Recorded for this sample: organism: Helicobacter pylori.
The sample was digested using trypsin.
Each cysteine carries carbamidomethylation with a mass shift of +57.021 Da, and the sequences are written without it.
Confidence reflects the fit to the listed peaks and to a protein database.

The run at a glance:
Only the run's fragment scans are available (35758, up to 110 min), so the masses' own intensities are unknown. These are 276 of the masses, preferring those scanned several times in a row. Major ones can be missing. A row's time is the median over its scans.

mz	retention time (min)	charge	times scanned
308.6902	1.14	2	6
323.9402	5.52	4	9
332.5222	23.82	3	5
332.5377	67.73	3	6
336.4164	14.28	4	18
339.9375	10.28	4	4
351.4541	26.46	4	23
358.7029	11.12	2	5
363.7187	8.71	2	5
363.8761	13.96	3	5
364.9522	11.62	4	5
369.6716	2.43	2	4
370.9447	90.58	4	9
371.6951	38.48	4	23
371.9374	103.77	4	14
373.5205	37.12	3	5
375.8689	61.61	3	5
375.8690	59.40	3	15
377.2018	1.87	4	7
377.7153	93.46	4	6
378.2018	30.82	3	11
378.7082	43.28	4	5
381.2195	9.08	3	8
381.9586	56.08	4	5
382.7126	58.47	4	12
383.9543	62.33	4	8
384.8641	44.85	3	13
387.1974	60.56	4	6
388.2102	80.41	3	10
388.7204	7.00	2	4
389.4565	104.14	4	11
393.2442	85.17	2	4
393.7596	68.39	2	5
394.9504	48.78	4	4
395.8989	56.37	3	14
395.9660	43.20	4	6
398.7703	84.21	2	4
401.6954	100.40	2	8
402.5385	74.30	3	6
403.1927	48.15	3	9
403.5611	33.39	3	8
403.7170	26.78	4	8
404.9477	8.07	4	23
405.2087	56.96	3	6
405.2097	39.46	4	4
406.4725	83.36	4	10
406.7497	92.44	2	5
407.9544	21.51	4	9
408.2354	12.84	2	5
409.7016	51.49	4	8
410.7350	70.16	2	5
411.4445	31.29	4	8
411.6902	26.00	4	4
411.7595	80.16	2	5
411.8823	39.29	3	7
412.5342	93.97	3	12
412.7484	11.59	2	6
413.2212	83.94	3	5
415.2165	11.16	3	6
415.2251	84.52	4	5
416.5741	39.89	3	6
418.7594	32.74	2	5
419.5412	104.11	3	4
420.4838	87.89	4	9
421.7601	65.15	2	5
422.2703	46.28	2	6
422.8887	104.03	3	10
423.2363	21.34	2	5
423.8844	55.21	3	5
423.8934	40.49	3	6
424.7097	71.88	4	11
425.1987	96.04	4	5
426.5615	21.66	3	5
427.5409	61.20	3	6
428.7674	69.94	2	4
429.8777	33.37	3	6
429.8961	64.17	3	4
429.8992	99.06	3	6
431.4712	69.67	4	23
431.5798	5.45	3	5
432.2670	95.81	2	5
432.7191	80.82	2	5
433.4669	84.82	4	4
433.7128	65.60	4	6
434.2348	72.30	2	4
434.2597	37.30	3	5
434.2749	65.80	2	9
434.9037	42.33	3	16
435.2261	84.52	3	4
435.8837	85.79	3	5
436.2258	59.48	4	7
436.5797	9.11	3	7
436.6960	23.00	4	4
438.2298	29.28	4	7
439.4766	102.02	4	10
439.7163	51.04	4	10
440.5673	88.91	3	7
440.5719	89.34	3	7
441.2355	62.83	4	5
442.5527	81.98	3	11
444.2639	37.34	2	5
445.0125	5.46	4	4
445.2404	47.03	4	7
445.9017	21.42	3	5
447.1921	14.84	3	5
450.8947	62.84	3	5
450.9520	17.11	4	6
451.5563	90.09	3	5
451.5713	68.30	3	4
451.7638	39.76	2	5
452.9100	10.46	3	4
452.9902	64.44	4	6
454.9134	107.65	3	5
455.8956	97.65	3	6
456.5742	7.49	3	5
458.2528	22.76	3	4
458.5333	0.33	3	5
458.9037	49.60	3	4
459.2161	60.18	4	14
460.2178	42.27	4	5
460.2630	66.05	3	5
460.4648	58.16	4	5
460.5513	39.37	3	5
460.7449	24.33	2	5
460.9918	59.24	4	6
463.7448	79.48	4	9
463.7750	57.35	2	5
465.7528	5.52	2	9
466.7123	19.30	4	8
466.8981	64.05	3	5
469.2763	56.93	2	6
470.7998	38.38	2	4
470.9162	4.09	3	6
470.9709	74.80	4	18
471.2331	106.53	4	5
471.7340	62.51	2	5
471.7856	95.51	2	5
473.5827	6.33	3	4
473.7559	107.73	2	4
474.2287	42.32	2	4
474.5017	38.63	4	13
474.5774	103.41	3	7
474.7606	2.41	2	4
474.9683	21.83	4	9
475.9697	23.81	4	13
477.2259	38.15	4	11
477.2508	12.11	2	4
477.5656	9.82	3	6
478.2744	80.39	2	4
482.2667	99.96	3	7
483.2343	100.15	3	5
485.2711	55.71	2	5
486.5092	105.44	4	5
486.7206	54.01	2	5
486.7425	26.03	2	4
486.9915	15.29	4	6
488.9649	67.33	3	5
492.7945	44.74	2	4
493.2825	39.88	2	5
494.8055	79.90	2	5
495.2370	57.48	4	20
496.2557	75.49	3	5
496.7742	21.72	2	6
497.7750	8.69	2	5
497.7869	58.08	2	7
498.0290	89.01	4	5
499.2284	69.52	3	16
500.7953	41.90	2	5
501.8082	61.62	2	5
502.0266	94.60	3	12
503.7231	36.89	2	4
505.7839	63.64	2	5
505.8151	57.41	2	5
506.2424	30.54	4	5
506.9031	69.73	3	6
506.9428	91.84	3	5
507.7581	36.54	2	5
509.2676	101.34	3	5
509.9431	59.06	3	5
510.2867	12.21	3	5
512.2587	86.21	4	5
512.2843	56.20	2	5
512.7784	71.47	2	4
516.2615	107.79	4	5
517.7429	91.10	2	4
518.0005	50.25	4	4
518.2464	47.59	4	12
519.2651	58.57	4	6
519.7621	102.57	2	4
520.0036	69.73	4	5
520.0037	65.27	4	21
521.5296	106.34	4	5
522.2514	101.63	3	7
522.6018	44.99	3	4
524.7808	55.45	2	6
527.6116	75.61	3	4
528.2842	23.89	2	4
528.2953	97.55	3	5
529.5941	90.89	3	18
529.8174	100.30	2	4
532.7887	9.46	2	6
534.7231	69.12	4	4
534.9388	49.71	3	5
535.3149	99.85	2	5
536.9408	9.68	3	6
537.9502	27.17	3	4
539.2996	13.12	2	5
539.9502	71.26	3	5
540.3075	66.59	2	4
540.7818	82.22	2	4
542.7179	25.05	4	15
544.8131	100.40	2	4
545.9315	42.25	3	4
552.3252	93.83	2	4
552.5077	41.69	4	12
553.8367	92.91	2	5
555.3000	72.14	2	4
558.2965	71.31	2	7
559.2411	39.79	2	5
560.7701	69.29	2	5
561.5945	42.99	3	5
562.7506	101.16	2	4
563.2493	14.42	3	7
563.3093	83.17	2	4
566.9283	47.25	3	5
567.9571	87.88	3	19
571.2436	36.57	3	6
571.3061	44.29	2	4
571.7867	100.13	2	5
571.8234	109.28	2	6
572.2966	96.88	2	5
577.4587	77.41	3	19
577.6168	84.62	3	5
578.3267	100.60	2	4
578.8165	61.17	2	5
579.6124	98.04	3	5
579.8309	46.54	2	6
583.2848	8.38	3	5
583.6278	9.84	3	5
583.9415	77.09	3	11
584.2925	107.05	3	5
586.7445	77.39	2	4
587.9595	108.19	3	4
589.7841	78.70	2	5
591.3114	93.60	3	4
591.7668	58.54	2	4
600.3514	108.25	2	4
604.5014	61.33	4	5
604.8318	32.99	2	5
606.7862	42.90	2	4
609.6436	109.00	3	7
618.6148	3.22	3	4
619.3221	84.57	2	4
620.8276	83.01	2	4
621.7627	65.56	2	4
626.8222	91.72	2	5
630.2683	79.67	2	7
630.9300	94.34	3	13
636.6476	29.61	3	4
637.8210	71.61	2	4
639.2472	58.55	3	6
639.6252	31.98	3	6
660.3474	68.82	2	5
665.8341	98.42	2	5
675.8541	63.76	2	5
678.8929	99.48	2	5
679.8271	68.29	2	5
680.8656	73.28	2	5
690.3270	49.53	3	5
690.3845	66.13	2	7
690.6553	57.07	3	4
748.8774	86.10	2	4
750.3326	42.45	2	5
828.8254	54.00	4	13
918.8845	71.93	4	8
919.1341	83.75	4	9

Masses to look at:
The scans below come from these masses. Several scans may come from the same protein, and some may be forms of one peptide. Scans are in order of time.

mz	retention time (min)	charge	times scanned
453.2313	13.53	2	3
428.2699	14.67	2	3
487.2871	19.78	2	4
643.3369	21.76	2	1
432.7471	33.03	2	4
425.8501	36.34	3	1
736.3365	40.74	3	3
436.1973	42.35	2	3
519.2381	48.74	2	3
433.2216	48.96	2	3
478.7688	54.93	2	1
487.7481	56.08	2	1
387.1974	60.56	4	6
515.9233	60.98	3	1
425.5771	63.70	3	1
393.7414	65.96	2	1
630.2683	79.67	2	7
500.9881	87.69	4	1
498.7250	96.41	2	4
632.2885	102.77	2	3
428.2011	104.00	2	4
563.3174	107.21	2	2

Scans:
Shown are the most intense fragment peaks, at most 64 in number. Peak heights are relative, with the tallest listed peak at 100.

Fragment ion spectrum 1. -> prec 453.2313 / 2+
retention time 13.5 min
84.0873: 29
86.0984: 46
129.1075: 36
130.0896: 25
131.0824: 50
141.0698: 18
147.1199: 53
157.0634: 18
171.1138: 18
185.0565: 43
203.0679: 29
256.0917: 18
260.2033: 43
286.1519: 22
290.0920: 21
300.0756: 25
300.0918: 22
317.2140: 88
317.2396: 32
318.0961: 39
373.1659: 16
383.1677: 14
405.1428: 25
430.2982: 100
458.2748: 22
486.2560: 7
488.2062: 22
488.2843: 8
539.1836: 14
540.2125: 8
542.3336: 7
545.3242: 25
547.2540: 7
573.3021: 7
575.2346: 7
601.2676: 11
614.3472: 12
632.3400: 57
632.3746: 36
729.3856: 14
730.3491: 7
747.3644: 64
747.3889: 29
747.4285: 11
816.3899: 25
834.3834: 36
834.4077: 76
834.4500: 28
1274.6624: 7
Suggested sequence: ASDSDIGLK (confident)
Fragment assignments: Imm-L/I = 86.0984, a2 = 131.0824, b3-18 = 256.0917, y3 = 317.2140, SDIG internal = 373.1659, y4 = 430.2982, y5 = 545.3242, y6-18 = 614.3472, y7-18 = 729.3856, y7-17 = 730.3491, y7 = 747.3889, y8-18 = 816.3899, y8 = 834.4077

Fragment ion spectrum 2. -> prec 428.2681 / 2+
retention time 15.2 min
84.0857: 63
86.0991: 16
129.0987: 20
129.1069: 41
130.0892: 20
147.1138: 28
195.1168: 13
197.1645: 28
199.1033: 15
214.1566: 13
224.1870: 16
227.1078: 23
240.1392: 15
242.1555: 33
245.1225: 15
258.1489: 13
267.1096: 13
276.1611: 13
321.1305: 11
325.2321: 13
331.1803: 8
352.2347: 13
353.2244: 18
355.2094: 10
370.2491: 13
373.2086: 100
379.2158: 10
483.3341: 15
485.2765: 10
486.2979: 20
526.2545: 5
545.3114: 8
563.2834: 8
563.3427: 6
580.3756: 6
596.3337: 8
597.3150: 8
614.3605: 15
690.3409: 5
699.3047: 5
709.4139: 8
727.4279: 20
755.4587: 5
Suggested sequence: KIQIPEK (confident)
Fragment assignments: Imm-L/I = 86.0991, y1 = 147.1138, y2-18 = 258.1489, b3-18 = 352.2347, b3-17 = 353.2244, b6^2 = 355.2094, b3 = 370.2491, y3 = 373.2086, b4 = 483.3341, y4 = 486.2979, b5 = 580.3756, y5-18 = 596.3337, y5-17 = 597.3150, y5 = 614.3605, b6 = 709.4139, y6 = 727.4279

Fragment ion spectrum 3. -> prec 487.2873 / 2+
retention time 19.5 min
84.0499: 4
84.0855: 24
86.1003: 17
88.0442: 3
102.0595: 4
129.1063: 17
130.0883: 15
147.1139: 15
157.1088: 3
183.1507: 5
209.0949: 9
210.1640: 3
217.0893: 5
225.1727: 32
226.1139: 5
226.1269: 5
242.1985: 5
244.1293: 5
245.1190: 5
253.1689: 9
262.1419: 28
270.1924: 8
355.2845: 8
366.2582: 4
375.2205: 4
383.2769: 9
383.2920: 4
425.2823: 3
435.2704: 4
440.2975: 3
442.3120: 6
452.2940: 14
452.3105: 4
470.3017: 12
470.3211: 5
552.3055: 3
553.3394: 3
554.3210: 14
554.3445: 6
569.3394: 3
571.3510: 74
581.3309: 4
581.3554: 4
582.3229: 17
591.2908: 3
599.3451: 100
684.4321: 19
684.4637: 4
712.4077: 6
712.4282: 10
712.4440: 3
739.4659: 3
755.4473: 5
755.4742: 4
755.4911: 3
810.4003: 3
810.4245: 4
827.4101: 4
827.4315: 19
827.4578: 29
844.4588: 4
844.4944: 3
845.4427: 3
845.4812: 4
Suggested sequence: RIISEIDK (confident)
Fragment assignments: y1-17 = 130.0883, y1 = 147.1139, a2 = 242.1985, y2-18 = 244.1293, b2-17 = 253.1689, y2 = 262.1419, b2 = 270.1924, a3 = 355.2845, y3 = 375.2205, b3 = 383.2769, a4 = 442.3120, b4-18 = 452.2940, b4 = 470.3017, a5 = 571.3510, b5-18 = 581.3309, b5-17 = 582.3229, y5 = 591.2908, b5 = 599.3451, a6 = 684.4321, b6 = 712.4282, b7-17 = 810.4245, b7 = 827.4578

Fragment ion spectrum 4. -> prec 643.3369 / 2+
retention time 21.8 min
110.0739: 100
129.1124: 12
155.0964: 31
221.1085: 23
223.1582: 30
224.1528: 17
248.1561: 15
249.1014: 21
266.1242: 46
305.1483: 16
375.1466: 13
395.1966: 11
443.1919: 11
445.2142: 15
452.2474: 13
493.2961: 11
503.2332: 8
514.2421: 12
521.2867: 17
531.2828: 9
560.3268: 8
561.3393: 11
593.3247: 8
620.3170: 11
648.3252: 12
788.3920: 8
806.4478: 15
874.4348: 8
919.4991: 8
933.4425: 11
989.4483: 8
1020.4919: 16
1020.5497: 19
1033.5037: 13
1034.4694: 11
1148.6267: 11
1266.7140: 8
Suggested sequence: HQTLSVVGTDTK (probable)
Fragment assignments: Imm-H = 110.0739, y2 = 248.1561, b2-17 = 249.1014, b2 = 266.1242, GTDT internal = 375.1466, y8-17^2 = 395.1966, y5-18 = 503.2332, y6 = 620.3170, y8-18 = 788.3920, y9 = 919.4991, b10-18 = 1020.4919, y10 = 1020.5497, y11 = 1148.6267

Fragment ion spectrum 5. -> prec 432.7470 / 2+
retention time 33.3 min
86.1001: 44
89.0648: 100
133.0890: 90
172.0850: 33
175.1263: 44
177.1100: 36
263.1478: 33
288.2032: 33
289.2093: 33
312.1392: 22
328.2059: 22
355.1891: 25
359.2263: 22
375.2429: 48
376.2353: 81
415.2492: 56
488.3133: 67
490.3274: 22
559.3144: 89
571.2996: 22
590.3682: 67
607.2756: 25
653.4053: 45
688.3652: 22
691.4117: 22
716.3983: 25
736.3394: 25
Suggested sequence: no confident match

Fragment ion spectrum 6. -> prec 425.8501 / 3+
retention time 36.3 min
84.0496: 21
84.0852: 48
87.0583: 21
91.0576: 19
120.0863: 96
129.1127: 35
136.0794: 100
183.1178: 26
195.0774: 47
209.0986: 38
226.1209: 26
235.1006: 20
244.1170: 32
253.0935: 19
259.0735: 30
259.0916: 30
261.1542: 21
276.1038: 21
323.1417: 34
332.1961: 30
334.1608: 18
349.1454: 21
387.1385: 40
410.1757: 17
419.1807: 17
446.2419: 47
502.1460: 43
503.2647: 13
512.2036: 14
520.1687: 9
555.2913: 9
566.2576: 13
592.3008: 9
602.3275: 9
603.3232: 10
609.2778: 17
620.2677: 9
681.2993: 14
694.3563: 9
Suggested sequence: EM[Oxidation]QDFYNANK (probable)
Fragment assignments: b2-18 = 259.0735, y2 = 261.1542, y3 = 332.1961, b3-18 = 387.1385, y4 = 446.2419, b4 = 520.1687

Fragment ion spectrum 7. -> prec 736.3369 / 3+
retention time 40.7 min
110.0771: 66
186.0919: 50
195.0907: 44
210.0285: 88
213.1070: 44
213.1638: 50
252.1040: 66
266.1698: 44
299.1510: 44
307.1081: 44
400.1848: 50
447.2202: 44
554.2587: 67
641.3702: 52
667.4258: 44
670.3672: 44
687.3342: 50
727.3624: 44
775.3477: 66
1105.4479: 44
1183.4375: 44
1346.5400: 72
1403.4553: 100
Suggested sequence: ANLDQSNKGENTENKDNEGK isolated at M+2 (unlikely)
Fragment assignments: y4 = 447.2202

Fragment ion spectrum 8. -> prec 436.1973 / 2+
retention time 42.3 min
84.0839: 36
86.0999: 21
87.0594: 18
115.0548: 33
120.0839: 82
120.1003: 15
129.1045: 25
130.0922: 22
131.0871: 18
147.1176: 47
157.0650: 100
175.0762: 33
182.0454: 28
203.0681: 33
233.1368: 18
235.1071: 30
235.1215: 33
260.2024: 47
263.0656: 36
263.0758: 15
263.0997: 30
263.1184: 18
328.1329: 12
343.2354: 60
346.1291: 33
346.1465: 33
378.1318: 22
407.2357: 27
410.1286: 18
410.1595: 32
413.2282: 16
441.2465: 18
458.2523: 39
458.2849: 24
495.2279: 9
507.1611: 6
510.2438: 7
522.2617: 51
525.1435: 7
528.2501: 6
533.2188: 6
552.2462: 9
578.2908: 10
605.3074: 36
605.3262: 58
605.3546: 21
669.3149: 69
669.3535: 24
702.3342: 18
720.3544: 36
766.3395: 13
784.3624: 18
Suggested sequence: SDFDM[Oxidation]IK (probable)
Fragment assignments: Imm-F = 120.0839, y1-18 = 129.1045, b2 = 203.0681, y2 = 260.2024, y3-64 = 343.2354, y3 = 407.2357, y4 = 522.2617, y6 = 784.3624

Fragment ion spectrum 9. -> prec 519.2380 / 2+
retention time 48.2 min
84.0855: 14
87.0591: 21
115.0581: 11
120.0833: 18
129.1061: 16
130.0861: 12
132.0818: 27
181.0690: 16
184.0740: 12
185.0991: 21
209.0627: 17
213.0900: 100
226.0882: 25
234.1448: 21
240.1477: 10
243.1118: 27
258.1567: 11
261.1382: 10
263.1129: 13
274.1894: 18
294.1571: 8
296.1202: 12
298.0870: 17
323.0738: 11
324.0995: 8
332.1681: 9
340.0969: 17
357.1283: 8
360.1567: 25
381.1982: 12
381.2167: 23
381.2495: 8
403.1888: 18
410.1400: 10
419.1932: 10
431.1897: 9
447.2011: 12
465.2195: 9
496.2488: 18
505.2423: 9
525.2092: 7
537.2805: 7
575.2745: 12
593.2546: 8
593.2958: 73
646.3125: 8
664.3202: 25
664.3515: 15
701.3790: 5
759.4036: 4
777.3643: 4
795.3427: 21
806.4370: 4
Suggested sequence: NQMAPDFSK (confident)
Fragment assignments: Imm-F = 120.0833, y1-17 = 130.0861, b2-17 = 226.0882, y2 = 234.1448, b2 = 243.1118, b3-17 = 357.1283, PDF internal = 360.1567, y3 = 381.2167, y4 = 496.2488, b5-17 = 525.2092, y5-18 = 575.2745, y5 = 593.2958, y6-18 = 646.3125, y6 = 664.3202, y7-18 = 777.3643

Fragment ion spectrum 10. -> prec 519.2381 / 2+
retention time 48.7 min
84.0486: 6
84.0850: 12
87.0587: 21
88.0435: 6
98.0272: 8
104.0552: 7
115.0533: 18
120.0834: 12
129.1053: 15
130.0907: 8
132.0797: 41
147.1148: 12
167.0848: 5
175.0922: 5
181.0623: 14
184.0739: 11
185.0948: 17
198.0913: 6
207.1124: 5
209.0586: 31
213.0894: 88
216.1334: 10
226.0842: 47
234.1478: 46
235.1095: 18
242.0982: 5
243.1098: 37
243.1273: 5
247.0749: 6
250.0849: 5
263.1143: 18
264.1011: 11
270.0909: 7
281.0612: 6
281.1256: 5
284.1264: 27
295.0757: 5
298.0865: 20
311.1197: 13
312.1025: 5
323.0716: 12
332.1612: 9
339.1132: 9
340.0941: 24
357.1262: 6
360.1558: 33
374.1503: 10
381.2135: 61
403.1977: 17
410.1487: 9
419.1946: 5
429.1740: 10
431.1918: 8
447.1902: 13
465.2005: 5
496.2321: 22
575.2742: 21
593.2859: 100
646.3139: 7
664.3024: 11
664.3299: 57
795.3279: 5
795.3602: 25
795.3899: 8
The same precursor as scan 9. Shared peaks include that scan's b2, y2, y3, y5 and y6.
Suggested sequence: NQMAPDFSK (confident)
Fragment assignments: Imm-M = 104.0552, Imm-F = 120.0834, y1 = 147.1148, FS-28 internal = 207.1124, PD internal = 213.0894, y2-18 = 216.1334, b2-17 = 226.0842, y2 = 234.1478, FS internal = 235.1095, b2 = 243.1098, APD internal = 284.1264, b3-17 = 357.1262, PDF internal = 360.1558, b3 = 374.1503, y3 = 381.2135, APDF internal = 431.1918, PDFS internal = 447.1902, y4 = 496.2321, y5-18 = 575.2742, y5 = 593.2859, y6-18 = 646.3139, y6 = 664.3299, y7 = 795.3602

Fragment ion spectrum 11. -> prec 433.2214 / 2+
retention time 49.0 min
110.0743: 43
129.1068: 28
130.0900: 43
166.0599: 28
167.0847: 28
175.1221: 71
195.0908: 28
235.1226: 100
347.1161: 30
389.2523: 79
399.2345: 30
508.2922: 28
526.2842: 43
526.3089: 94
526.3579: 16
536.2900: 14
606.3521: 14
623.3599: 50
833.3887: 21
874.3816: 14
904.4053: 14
Suggested sequence: [Gln->pyro-Glu]-QMPHTLR (confident)
Fragment assignments: y1 = 175.1221, y3 = 389.2523, y4-18 = 508.2922, y4 = 526.3089, y5 = 623.3599

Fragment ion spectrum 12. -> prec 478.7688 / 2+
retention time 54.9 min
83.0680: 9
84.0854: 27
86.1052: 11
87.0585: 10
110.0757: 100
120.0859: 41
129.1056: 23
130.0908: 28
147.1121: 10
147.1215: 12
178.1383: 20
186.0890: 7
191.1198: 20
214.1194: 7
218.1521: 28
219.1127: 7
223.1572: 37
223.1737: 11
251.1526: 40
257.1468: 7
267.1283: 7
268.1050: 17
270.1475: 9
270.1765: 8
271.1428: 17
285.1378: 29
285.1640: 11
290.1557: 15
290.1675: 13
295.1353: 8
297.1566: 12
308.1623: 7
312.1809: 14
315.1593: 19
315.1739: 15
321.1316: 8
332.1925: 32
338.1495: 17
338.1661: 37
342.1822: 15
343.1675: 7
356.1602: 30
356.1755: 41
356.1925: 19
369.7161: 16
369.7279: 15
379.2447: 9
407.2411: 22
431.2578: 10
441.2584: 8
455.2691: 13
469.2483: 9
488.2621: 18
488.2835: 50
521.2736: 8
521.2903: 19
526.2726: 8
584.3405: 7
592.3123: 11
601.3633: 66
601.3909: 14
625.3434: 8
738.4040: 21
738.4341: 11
Suggested sequence: AFHLGVNAK (confident)
Fragment assignments: y1 = 147.1121, a2 = 191.1198, y2 = 218.1521, b2 = 219.1127, y3 = 332.1925, b3-18 = 338.1661, b3 = 356.1755, y7^2 = 369.7161, HLGV internal = 407.2411, y4 = 431.2578, a4 = 441.2584, b4 = 469.2483, y5 = 488.2835, b5 = 526.2726, y6-17 = 584.3405, y6 = 601.3633, b6 = 625.3434, y7 = 738.4341

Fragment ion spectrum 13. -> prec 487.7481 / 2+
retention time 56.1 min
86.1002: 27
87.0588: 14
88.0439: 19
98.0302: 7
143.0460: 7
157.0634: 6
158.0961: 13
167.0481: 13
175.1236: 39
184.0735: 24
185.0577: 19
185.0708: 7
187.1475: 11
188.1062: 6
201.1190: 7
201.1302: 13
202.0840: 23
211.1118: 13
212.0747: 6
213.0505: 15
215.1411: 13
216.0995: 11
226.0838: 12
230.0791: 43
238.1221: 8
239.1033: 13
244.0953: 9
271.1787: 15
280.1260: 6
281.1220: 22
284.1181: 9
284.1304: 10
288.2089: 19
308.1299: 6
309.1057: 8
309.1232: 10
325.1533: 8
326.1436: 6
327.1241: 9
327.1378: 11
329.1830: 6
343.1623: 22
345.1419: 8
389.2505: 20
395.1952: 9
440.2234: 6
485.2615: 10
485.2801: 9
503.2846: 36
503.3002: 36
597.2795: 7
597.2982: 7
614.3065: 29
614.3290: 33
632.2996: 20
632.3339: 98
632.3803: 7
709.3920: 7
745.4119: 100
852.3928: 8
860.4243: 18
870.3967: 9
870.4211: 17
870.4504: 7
Suggested sequence: NDLENTLR (confident)
Fragment assignments: a2 = 202.0840, b2-17 = 213.0505, b2 = 230.0791, y2-17 = 271.1787, b3-18 = 325.1533, NTL internal = 329.1830, b3 = 343.1623, ENT internal = 345.1419, y3 = 389.2505, y4-18 = 485.2801, y4 = 503.3002, y5-18 = 614.3290, y5 = 632.3339, y6 = 745.4119

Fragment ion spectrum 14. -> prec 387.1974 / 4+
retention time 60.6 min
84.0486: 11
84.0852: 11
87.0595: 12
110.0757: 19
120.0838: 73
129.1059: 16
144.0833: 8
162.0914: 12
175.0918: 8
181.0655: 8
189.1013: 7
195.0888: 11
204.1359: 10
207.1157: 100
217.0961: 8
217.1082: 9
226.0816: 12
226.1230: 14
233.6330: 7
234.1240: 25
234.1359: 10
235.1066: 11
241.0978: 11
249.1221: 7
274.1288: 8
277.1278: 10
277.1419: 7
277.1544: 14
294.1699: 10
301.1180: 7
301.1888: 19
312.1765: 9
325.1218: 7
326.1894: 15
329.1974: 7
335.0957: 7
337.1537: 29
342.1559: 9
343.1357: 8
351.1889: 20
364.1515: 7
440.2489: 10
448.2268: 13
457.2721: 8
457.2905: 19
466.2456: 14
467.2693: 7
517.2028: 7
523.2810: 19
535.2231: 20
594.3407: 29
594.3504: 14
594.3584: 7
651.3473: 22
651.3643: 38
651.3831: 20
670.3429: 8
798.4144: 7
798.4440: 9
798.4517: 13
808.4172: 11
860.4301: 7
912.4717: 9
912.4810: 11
Suggested sequence: SFENGVNFGHRPGK (confident)
Fragment assignments: Imm-F = 120.0838, y2 = 204.1359, a2 = 207.1157, b2-18 = 217.0961, b2 = 235.1066, ENG internal = 301.1180, y3 = 301.1888, y6^2 = 326.1894, FGH internal = 342.1559, GHR internal = 351.1889, b3 = 364.1515, y8-17^2 = 448.2268, y4 = 457.2905, b5-18 = 517.2028, b5 = 535.2231, y5 = 594.3504, y6 = 651.3643, y7 = 798.4440, y8 = 912.4810

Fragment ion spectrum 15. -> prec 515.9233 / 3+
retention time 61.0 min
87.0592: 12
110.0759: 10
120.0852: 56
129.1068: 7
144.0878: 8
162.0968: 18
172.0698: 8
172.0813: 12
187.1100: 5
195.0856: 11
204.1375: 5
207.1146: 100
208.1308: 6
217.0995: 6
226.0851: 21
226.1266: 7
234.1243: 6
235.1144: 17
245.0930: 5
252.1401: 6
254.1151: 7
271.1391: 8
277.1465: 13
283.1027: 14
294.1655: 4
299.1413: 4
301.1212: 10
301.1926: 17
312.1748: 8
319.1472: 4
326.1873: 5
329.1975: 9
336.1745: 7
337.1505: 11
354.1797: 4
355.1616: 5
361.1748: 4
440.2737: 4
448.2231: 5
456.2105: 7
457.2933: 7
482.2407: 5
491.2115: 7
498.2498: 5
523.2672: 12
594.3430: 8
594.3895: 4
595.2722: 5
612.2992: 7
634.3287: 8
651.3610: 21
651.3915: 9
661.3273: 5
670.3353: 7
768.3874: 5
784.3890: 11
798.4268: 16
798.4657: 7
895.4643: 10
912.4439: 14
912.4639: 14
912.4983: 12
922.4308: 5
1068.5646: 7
The same neutral mass as scan 14, at another charge and at about the same time. Shared peaks include scan 14's y2, y3, y4, y5, y6, y6^2, y7 and y8.
Suggested sequence: SFENGVNFGHRPGK (confident)
Fragment assignments: y2-17 = 187.1100, y2 = 204.1375, a2 = 207.1146, b2-18 = 217.0995, NGV internal = 271.1391, y3 = 301.1926, y6^2 = 326.1873, y8-17^2 = 448.2231, y4 = 457.2933, y5 = 594.3430, y6 = 651.3610, y7 = 798.4268, y8-17 = 895.4643, y8 = 912.4639, y10 = 1068.5646

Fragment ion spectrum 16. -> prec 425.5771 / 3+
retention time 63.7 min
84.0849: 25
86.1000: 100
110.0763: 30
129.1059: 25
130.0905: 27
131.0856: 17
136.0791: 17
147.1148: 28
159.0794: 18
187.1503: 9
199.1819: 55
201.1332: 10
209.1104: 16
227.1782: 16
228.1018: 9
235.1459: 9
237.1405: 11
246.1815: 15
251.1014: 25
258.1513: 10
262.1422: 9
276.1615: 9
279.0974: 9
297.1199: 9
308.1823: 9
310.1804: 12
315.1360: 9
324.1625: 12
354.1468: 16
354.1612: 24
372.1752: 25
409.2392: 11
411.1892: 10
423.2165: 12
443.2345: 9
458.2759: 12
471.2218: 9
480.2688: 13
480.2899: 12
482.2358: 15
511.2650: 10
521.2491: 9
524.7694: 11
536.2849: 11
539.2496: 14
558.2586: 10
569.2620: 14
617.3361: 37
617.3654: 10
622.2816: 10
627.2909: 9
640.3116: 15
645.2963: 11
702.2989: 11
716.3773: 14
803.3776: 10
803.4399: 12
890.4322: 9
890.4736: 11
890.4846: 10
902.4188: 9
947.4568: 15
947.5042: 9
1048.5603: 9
Suggested sequence: IITGSSVHAYVK (confident)
Fragment assignments: y1 = 147.1148, a2 = 199.1819, b2 = 227.1782, y2 = 246.1815, y3 = 409.2392, y4 = 480.2899, y10^2 = 524.7694, y5 = 617.3361, y7 = 803.4399, y8 = 890.4736, y9 = 947.5042, y10 = 1048.5603

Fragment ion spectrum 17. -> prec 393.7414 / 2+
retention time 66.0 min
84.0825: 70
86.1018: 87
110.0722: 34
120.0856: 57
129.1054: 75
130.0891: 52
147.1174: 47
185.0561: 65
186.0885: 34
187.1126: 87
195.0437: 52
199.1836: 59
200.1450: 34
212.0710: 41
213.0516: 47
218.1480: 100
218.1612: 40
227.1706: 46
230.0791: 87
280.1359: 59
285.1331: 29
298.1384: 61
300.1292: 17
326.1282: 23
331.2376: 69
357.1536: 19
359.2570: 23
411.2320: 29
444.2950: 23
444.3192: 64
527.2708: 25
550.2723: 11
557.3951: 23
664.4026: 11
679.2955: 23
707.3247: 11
Suggested sequence: DNILLAK (confident)
Fragment assignments: Imm-K-17 = 84.0825, b2-17 = 213.0516, y2 = 218.1480, b2 = 230.0791, b3-17 = 326.1282, y3 = 331.2376, y4 = 444.3192, y5 = 557.3951

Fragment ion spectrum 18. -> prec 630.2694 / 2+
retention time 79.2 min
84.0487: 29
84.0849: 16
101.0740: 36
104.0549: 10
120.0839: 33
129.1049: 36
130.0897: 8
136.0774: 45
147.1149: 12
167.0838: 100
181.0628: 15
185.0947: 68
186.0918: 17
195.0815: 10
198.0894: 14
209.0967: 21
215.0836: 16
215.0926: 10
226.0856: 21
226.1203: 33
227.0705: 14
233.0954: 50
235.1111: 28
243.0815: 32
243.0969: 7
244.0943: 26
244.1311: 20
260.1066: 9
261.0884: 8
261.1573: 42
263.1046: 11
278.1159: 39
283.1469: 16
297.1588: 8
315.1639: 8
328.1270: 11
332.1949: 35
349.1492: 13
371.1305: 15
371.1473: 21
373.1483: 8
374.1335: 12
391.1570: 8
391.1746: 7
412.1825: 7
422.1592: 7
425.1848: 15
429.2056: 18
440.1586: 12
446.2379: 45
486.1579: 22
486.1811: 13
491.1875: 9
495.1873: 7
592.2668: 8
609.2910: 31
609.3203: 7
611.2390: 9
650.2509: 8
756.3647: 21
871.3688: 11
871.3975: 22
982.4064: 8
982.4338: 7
Against scan 6, the neutral mass is about 16.00 Da lighter. Shared peaks include that scan's y2, y3 and y4.
Suggested sequence: EMQDFYNANK (confident)
Fragment assignments: Imm-M = 104.0549, Imm-Y = 136.0774, y1 = 147.1149, a2 = 233.0954, b2-18 = 243.0815, y2-17 = 244.1311, b2 = 261.0884, y2 = 261.1573, y3-17 = 315.1639, y3 = 332.1949, YNA internal = 349.1492, FYN internal = 425.1848, y4-17 = 429.2056, y4 = 446.2379, b4-18 = 486.1579, y5-17 = 592.2668, y5 = 609.2910, y6 = 756.3647, y7 = 871.3975, y8-17 = 982.4338

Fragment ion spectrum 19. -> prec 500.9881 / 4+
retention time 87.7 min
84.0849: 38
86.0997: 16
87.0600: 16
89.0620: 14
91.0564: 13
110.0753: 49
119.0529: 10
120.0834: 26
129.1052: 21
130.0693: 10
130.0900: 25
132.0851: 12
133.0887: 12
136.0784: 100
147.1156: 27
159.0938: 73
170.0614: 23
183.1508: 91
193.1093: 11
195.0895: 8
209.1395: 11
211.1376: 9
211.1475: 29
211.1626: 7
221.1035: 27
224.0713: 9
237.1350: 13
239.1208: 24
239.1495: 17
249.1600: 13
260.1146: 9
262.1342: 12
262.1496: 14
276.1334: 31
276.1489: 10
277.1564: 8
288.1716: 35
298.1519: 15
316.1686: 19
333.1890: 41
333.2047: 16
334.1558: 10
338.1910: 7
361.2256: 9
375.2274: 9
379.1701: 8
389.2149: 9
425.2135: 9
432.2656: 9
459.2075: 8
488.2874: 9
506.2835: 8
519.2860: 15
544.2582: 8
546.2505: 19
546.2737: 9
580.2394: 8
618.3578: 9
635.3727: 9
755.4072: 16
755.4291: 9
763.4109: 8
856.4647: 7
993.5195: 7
Suggested sequence: PLYGDNGSGM[Oxidation]HTHVSVWK (confident)
Fragment assignments: Imm-Y = 136.0784, y1 = 147.1156, Imm-W = 159.0938, a2 = 183.1508, b2 = 211.1475, y2-17 = 316.1686, y2 = 333.1890, THVS internal = 425.2135, y3 = 432.2656, y4 = 519.2860, b5 = 546.2505, y5 = 618.3578, y6 = 755.4291, y7 = 856.4647, y8 = 993.5195

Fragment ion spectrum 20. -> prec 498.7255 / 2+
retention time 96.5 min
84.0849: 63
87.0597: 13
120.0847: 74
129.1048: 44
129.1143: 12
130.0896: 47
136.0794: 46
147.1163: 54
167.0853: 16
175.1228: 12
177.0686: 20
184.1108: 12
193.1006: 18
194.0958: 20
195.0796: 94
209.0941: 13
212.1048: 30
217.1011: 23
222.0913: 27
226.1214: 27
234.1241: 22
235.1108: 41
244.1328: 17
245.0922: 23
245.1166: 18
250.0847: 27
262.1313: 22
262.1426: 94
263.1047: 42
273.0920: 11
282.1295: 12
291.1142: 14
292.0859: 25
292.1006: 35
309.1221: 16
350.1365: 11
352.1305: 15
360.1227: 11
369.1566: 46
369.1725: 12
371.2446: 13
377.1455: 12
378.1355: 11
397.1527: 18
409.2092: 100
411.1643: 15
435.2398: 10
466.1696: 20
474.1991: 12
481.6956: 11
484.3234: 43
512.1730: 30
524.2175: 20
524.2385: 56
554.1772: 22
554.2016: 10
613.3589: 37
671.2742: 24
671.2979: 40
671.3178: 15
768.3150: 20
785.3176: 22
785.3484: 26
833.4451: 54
Suggested sequence: NPNFDFDK (confident)
Fragment assignments: a2 = 184.1108, b2-18 = 194.0958, b2-17 = 195.0796, b2 = 212.1048, y2-18 = 244.1328, y2-17 = 245.1166, y2 = 262.1426, b3-17 = 309.1221, NFD internal = 377.1455, y3 = 409.2092, PNFD internal = 474.1991, NFDF internal = 524.2175, y4 = 524.2385, y5 = 671.2979, y6-17 = 768.3150, y6 = 785.3484

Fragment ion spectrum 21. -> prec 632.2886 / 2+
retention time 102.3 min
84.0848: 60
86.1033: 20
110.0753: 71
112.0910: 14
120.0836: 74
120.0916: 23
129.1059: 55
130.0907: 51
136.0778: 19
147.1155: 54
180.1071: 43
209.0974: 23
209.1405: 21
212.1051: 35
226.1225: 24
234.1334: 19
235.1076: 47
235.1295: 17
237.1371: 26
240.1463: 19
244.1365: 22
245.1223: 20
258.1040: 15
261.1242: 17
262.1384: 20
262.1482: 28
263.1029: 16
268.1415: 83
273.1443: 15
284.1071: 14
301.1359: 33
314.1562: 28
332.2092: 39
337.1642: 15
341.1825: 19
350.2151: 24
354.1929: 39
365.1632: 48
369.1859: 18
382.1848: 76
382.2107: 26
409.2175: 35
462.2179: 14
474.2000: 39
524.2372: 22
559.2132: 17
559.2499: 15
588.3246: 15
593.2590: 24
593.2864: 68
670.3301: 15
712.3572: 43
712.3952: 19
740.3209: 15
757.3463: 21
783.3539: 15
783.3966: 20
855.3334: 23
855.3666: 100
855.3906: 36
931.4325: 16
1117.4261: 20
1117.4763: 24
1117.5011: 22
Suggested sequence: [Gln->pyro-Glu]-QRNPNFDFDK (confident)
Fragment assignments: Imm-F = 120.0836, y1 = 147.1155, a2 = 240.1463, y2 = 262.1384, b2 = 268.1415, a3 = 354.1929, b3-17 = 365.1632, b3 = 382.1848, b4-17 = 462.2179, PNFD internal = 474.2000, y4 = 524.2372, b5 = 593.2864, b7 = 855.3666, b9 = 1117.4763

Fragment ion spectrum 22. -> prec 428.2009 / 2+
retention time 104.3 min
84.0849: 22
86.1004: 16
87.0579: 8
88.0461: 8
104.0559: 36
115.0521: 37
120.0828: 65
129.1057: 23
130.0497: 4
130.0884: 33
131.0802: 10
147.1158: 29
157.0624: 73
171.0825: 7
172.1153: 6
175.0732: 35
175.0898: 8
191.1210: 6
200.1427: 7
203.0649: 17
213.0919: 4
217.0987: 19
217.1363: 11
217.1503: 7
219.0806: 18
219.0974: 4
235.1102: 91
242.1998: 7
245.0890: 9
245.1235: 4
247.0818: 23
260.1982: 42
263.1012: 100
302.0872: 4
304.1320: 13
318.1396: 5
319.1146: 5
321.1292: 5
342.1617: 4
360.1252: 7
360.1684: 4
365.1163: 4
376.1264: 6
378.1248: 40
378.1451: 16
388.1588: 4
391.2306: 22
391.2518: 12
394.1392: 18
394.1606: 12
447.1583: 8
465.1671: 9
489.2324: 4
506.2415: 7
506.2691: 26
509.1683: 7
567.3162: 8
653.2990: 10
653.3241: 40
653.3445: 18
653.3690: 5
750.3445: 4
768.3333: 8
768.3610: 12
Against scan 8, this peptide measures about 15.99 Da lighter. Shared peaks include that scan's b2 and y2. Moved by the same mass: scan 8's y4 to 506.2691, y6 to 768.3610.
Suggested sequence: SDFDMIK (confident)
Fragment assignments: Imm-F = 120.0828, y1-17 = 130.0884, a2 = 175.0732, b2 = 203.0649, y4-17^2 = 245.1235, y2 = 260.1982, y3 = 391.2306, b4-18 = 447.1583, b4 = 465.1671, y4-17 = 489.2324, y4 = 506.2691, DFDM internal = 509.1683, y5 = 653.3241, y6-18 = 750.3445, y6 = 768.3610

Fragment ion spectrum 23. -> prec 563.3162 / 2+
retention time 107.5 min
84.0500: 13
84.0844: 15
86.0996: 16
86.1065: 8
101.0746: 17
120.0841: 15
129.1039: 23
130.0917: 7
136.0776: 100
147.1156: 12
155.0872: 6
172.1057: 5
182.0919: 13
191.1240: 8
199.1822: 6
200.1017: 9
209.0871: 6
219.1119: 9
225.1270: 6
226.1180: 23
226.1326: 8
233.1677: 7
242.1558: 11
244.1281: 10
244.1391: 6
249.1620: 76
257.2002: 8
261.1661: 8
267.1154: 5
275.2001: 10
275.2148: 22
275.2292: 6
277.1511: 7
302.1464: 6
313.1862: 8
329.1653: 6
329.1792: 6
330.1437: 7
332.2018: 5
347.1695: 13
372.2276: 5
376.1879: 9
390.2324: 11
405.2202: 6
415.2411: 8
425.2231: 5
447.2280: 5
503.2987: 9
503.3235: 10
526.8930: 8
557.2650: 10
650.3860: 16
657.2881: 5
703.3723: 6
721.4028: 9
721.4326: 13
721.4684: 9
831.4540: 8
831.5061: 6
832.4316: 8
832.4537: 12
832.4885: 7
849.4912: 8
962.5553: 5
Suggested sequence: YLQAFLDKK (confident)
Fragment assignments: Imm-L/I = 86.0996, Imm-F = 120.0841, y1-18 = 129.1039, Imm-Y = 136.0776, y1 = 147.1156, a2 = 249.1620, y2-18 = 257.2002, y2 = 275.2148, b2 = 277.1511, AFL internal = 332.2018, y3-18 = 372.2276, FLD internal = 376.1879, y3 = 390.2324, b3 = 405.2202, AFLD internal = 447.2280, y4 = 503.3235, y5 = 650.3860, y6 = 721.4326, y7-17 = 832.4537, y7 = 849.4912, y8 = 962.5553

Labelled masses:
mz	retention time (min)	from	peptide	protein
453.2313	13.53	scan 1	ASDSDIGLK	dnaN
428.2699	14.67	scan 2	KIQIPEK	a variant or close relative of HP_0175
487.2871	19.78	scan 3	RIISEIDK	HP_0175 (or a close relative)
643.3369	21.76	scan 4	HQTLSVVGTDTK	dnaN
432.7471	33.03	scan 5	unlabelled	-
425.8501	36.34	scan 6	EM[Oxidation]QDFYNANK	HP_0175 (or a close relative)
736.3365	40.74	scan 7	ANLDQSNKGENTENKDNEGK isolated at M+2 (only a guess)	-
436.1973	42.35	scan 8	SDFDM[Oxidation]IK	HP_0175 (or a close relative)
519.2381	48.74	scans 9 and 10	NQMAPDFSK	HP_0175 (or a close relative)
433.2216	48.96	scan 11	[Gln->pyro-Glu]-QMPHTLR	glnA
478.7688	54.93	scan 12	AFHLGVNAK	dnaN
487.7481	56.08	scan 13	NDLENTLR	dnaN
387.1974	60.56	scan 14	SFENGVNFGHRPGK	glnA
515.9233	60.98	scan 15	SFENGVNFGHRPGK	glnA
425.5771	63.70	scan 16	IITGSSVHAYVK	rimO
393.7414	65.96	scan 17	DNILLAK	rimO
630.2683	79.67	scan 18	EMQDFYNANK	HP_0175 (or a close relative)
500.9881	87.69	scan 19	PLYGDNGSGM[Oxidation]HTHVSVWK	glnA
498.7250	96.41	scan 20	NPNFDFDK	HP_0175 (or a close relative)
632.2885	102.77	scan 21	[Gln->pyro-Glu]-QRNPNFDFDK	HP_0175 (or a close relative)
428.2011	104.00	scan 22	SDFDMIK	HP_0175 (or a close relative)
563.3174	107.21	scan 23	YLQAFLDKK	dnaN

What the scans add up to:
- Scans 1, 4, 12, 13 and 23: 5 peptides of Beta sliding clamp (dnaN, Q9ZLX4). These scans cover residues 8-24, 46-54, 165-176 and 315-323 of its 374 residues.
- Scans 2, 3, 6, 8, 9, 10, 18, 20, 21 and 22: 7 peptides of Putative peptidyl-prolyl cis-trans isomerase HP_0175 (HP_0175, P56112) or of its close relatives.
- Scans 11, 14, 15 and 19: 3 peptides of Glutamine synthetase (glnA, P94845). These scans cover residues 173-186, 269-286 and 421-427 of its 481 residues.
- Scans 16 and 17: 2 peptides of Ribosomal protein uS12 methylthiotransferase RimO (rimO, O25434). These scans cover residues 135-146 and 428-434 of its 439 residues.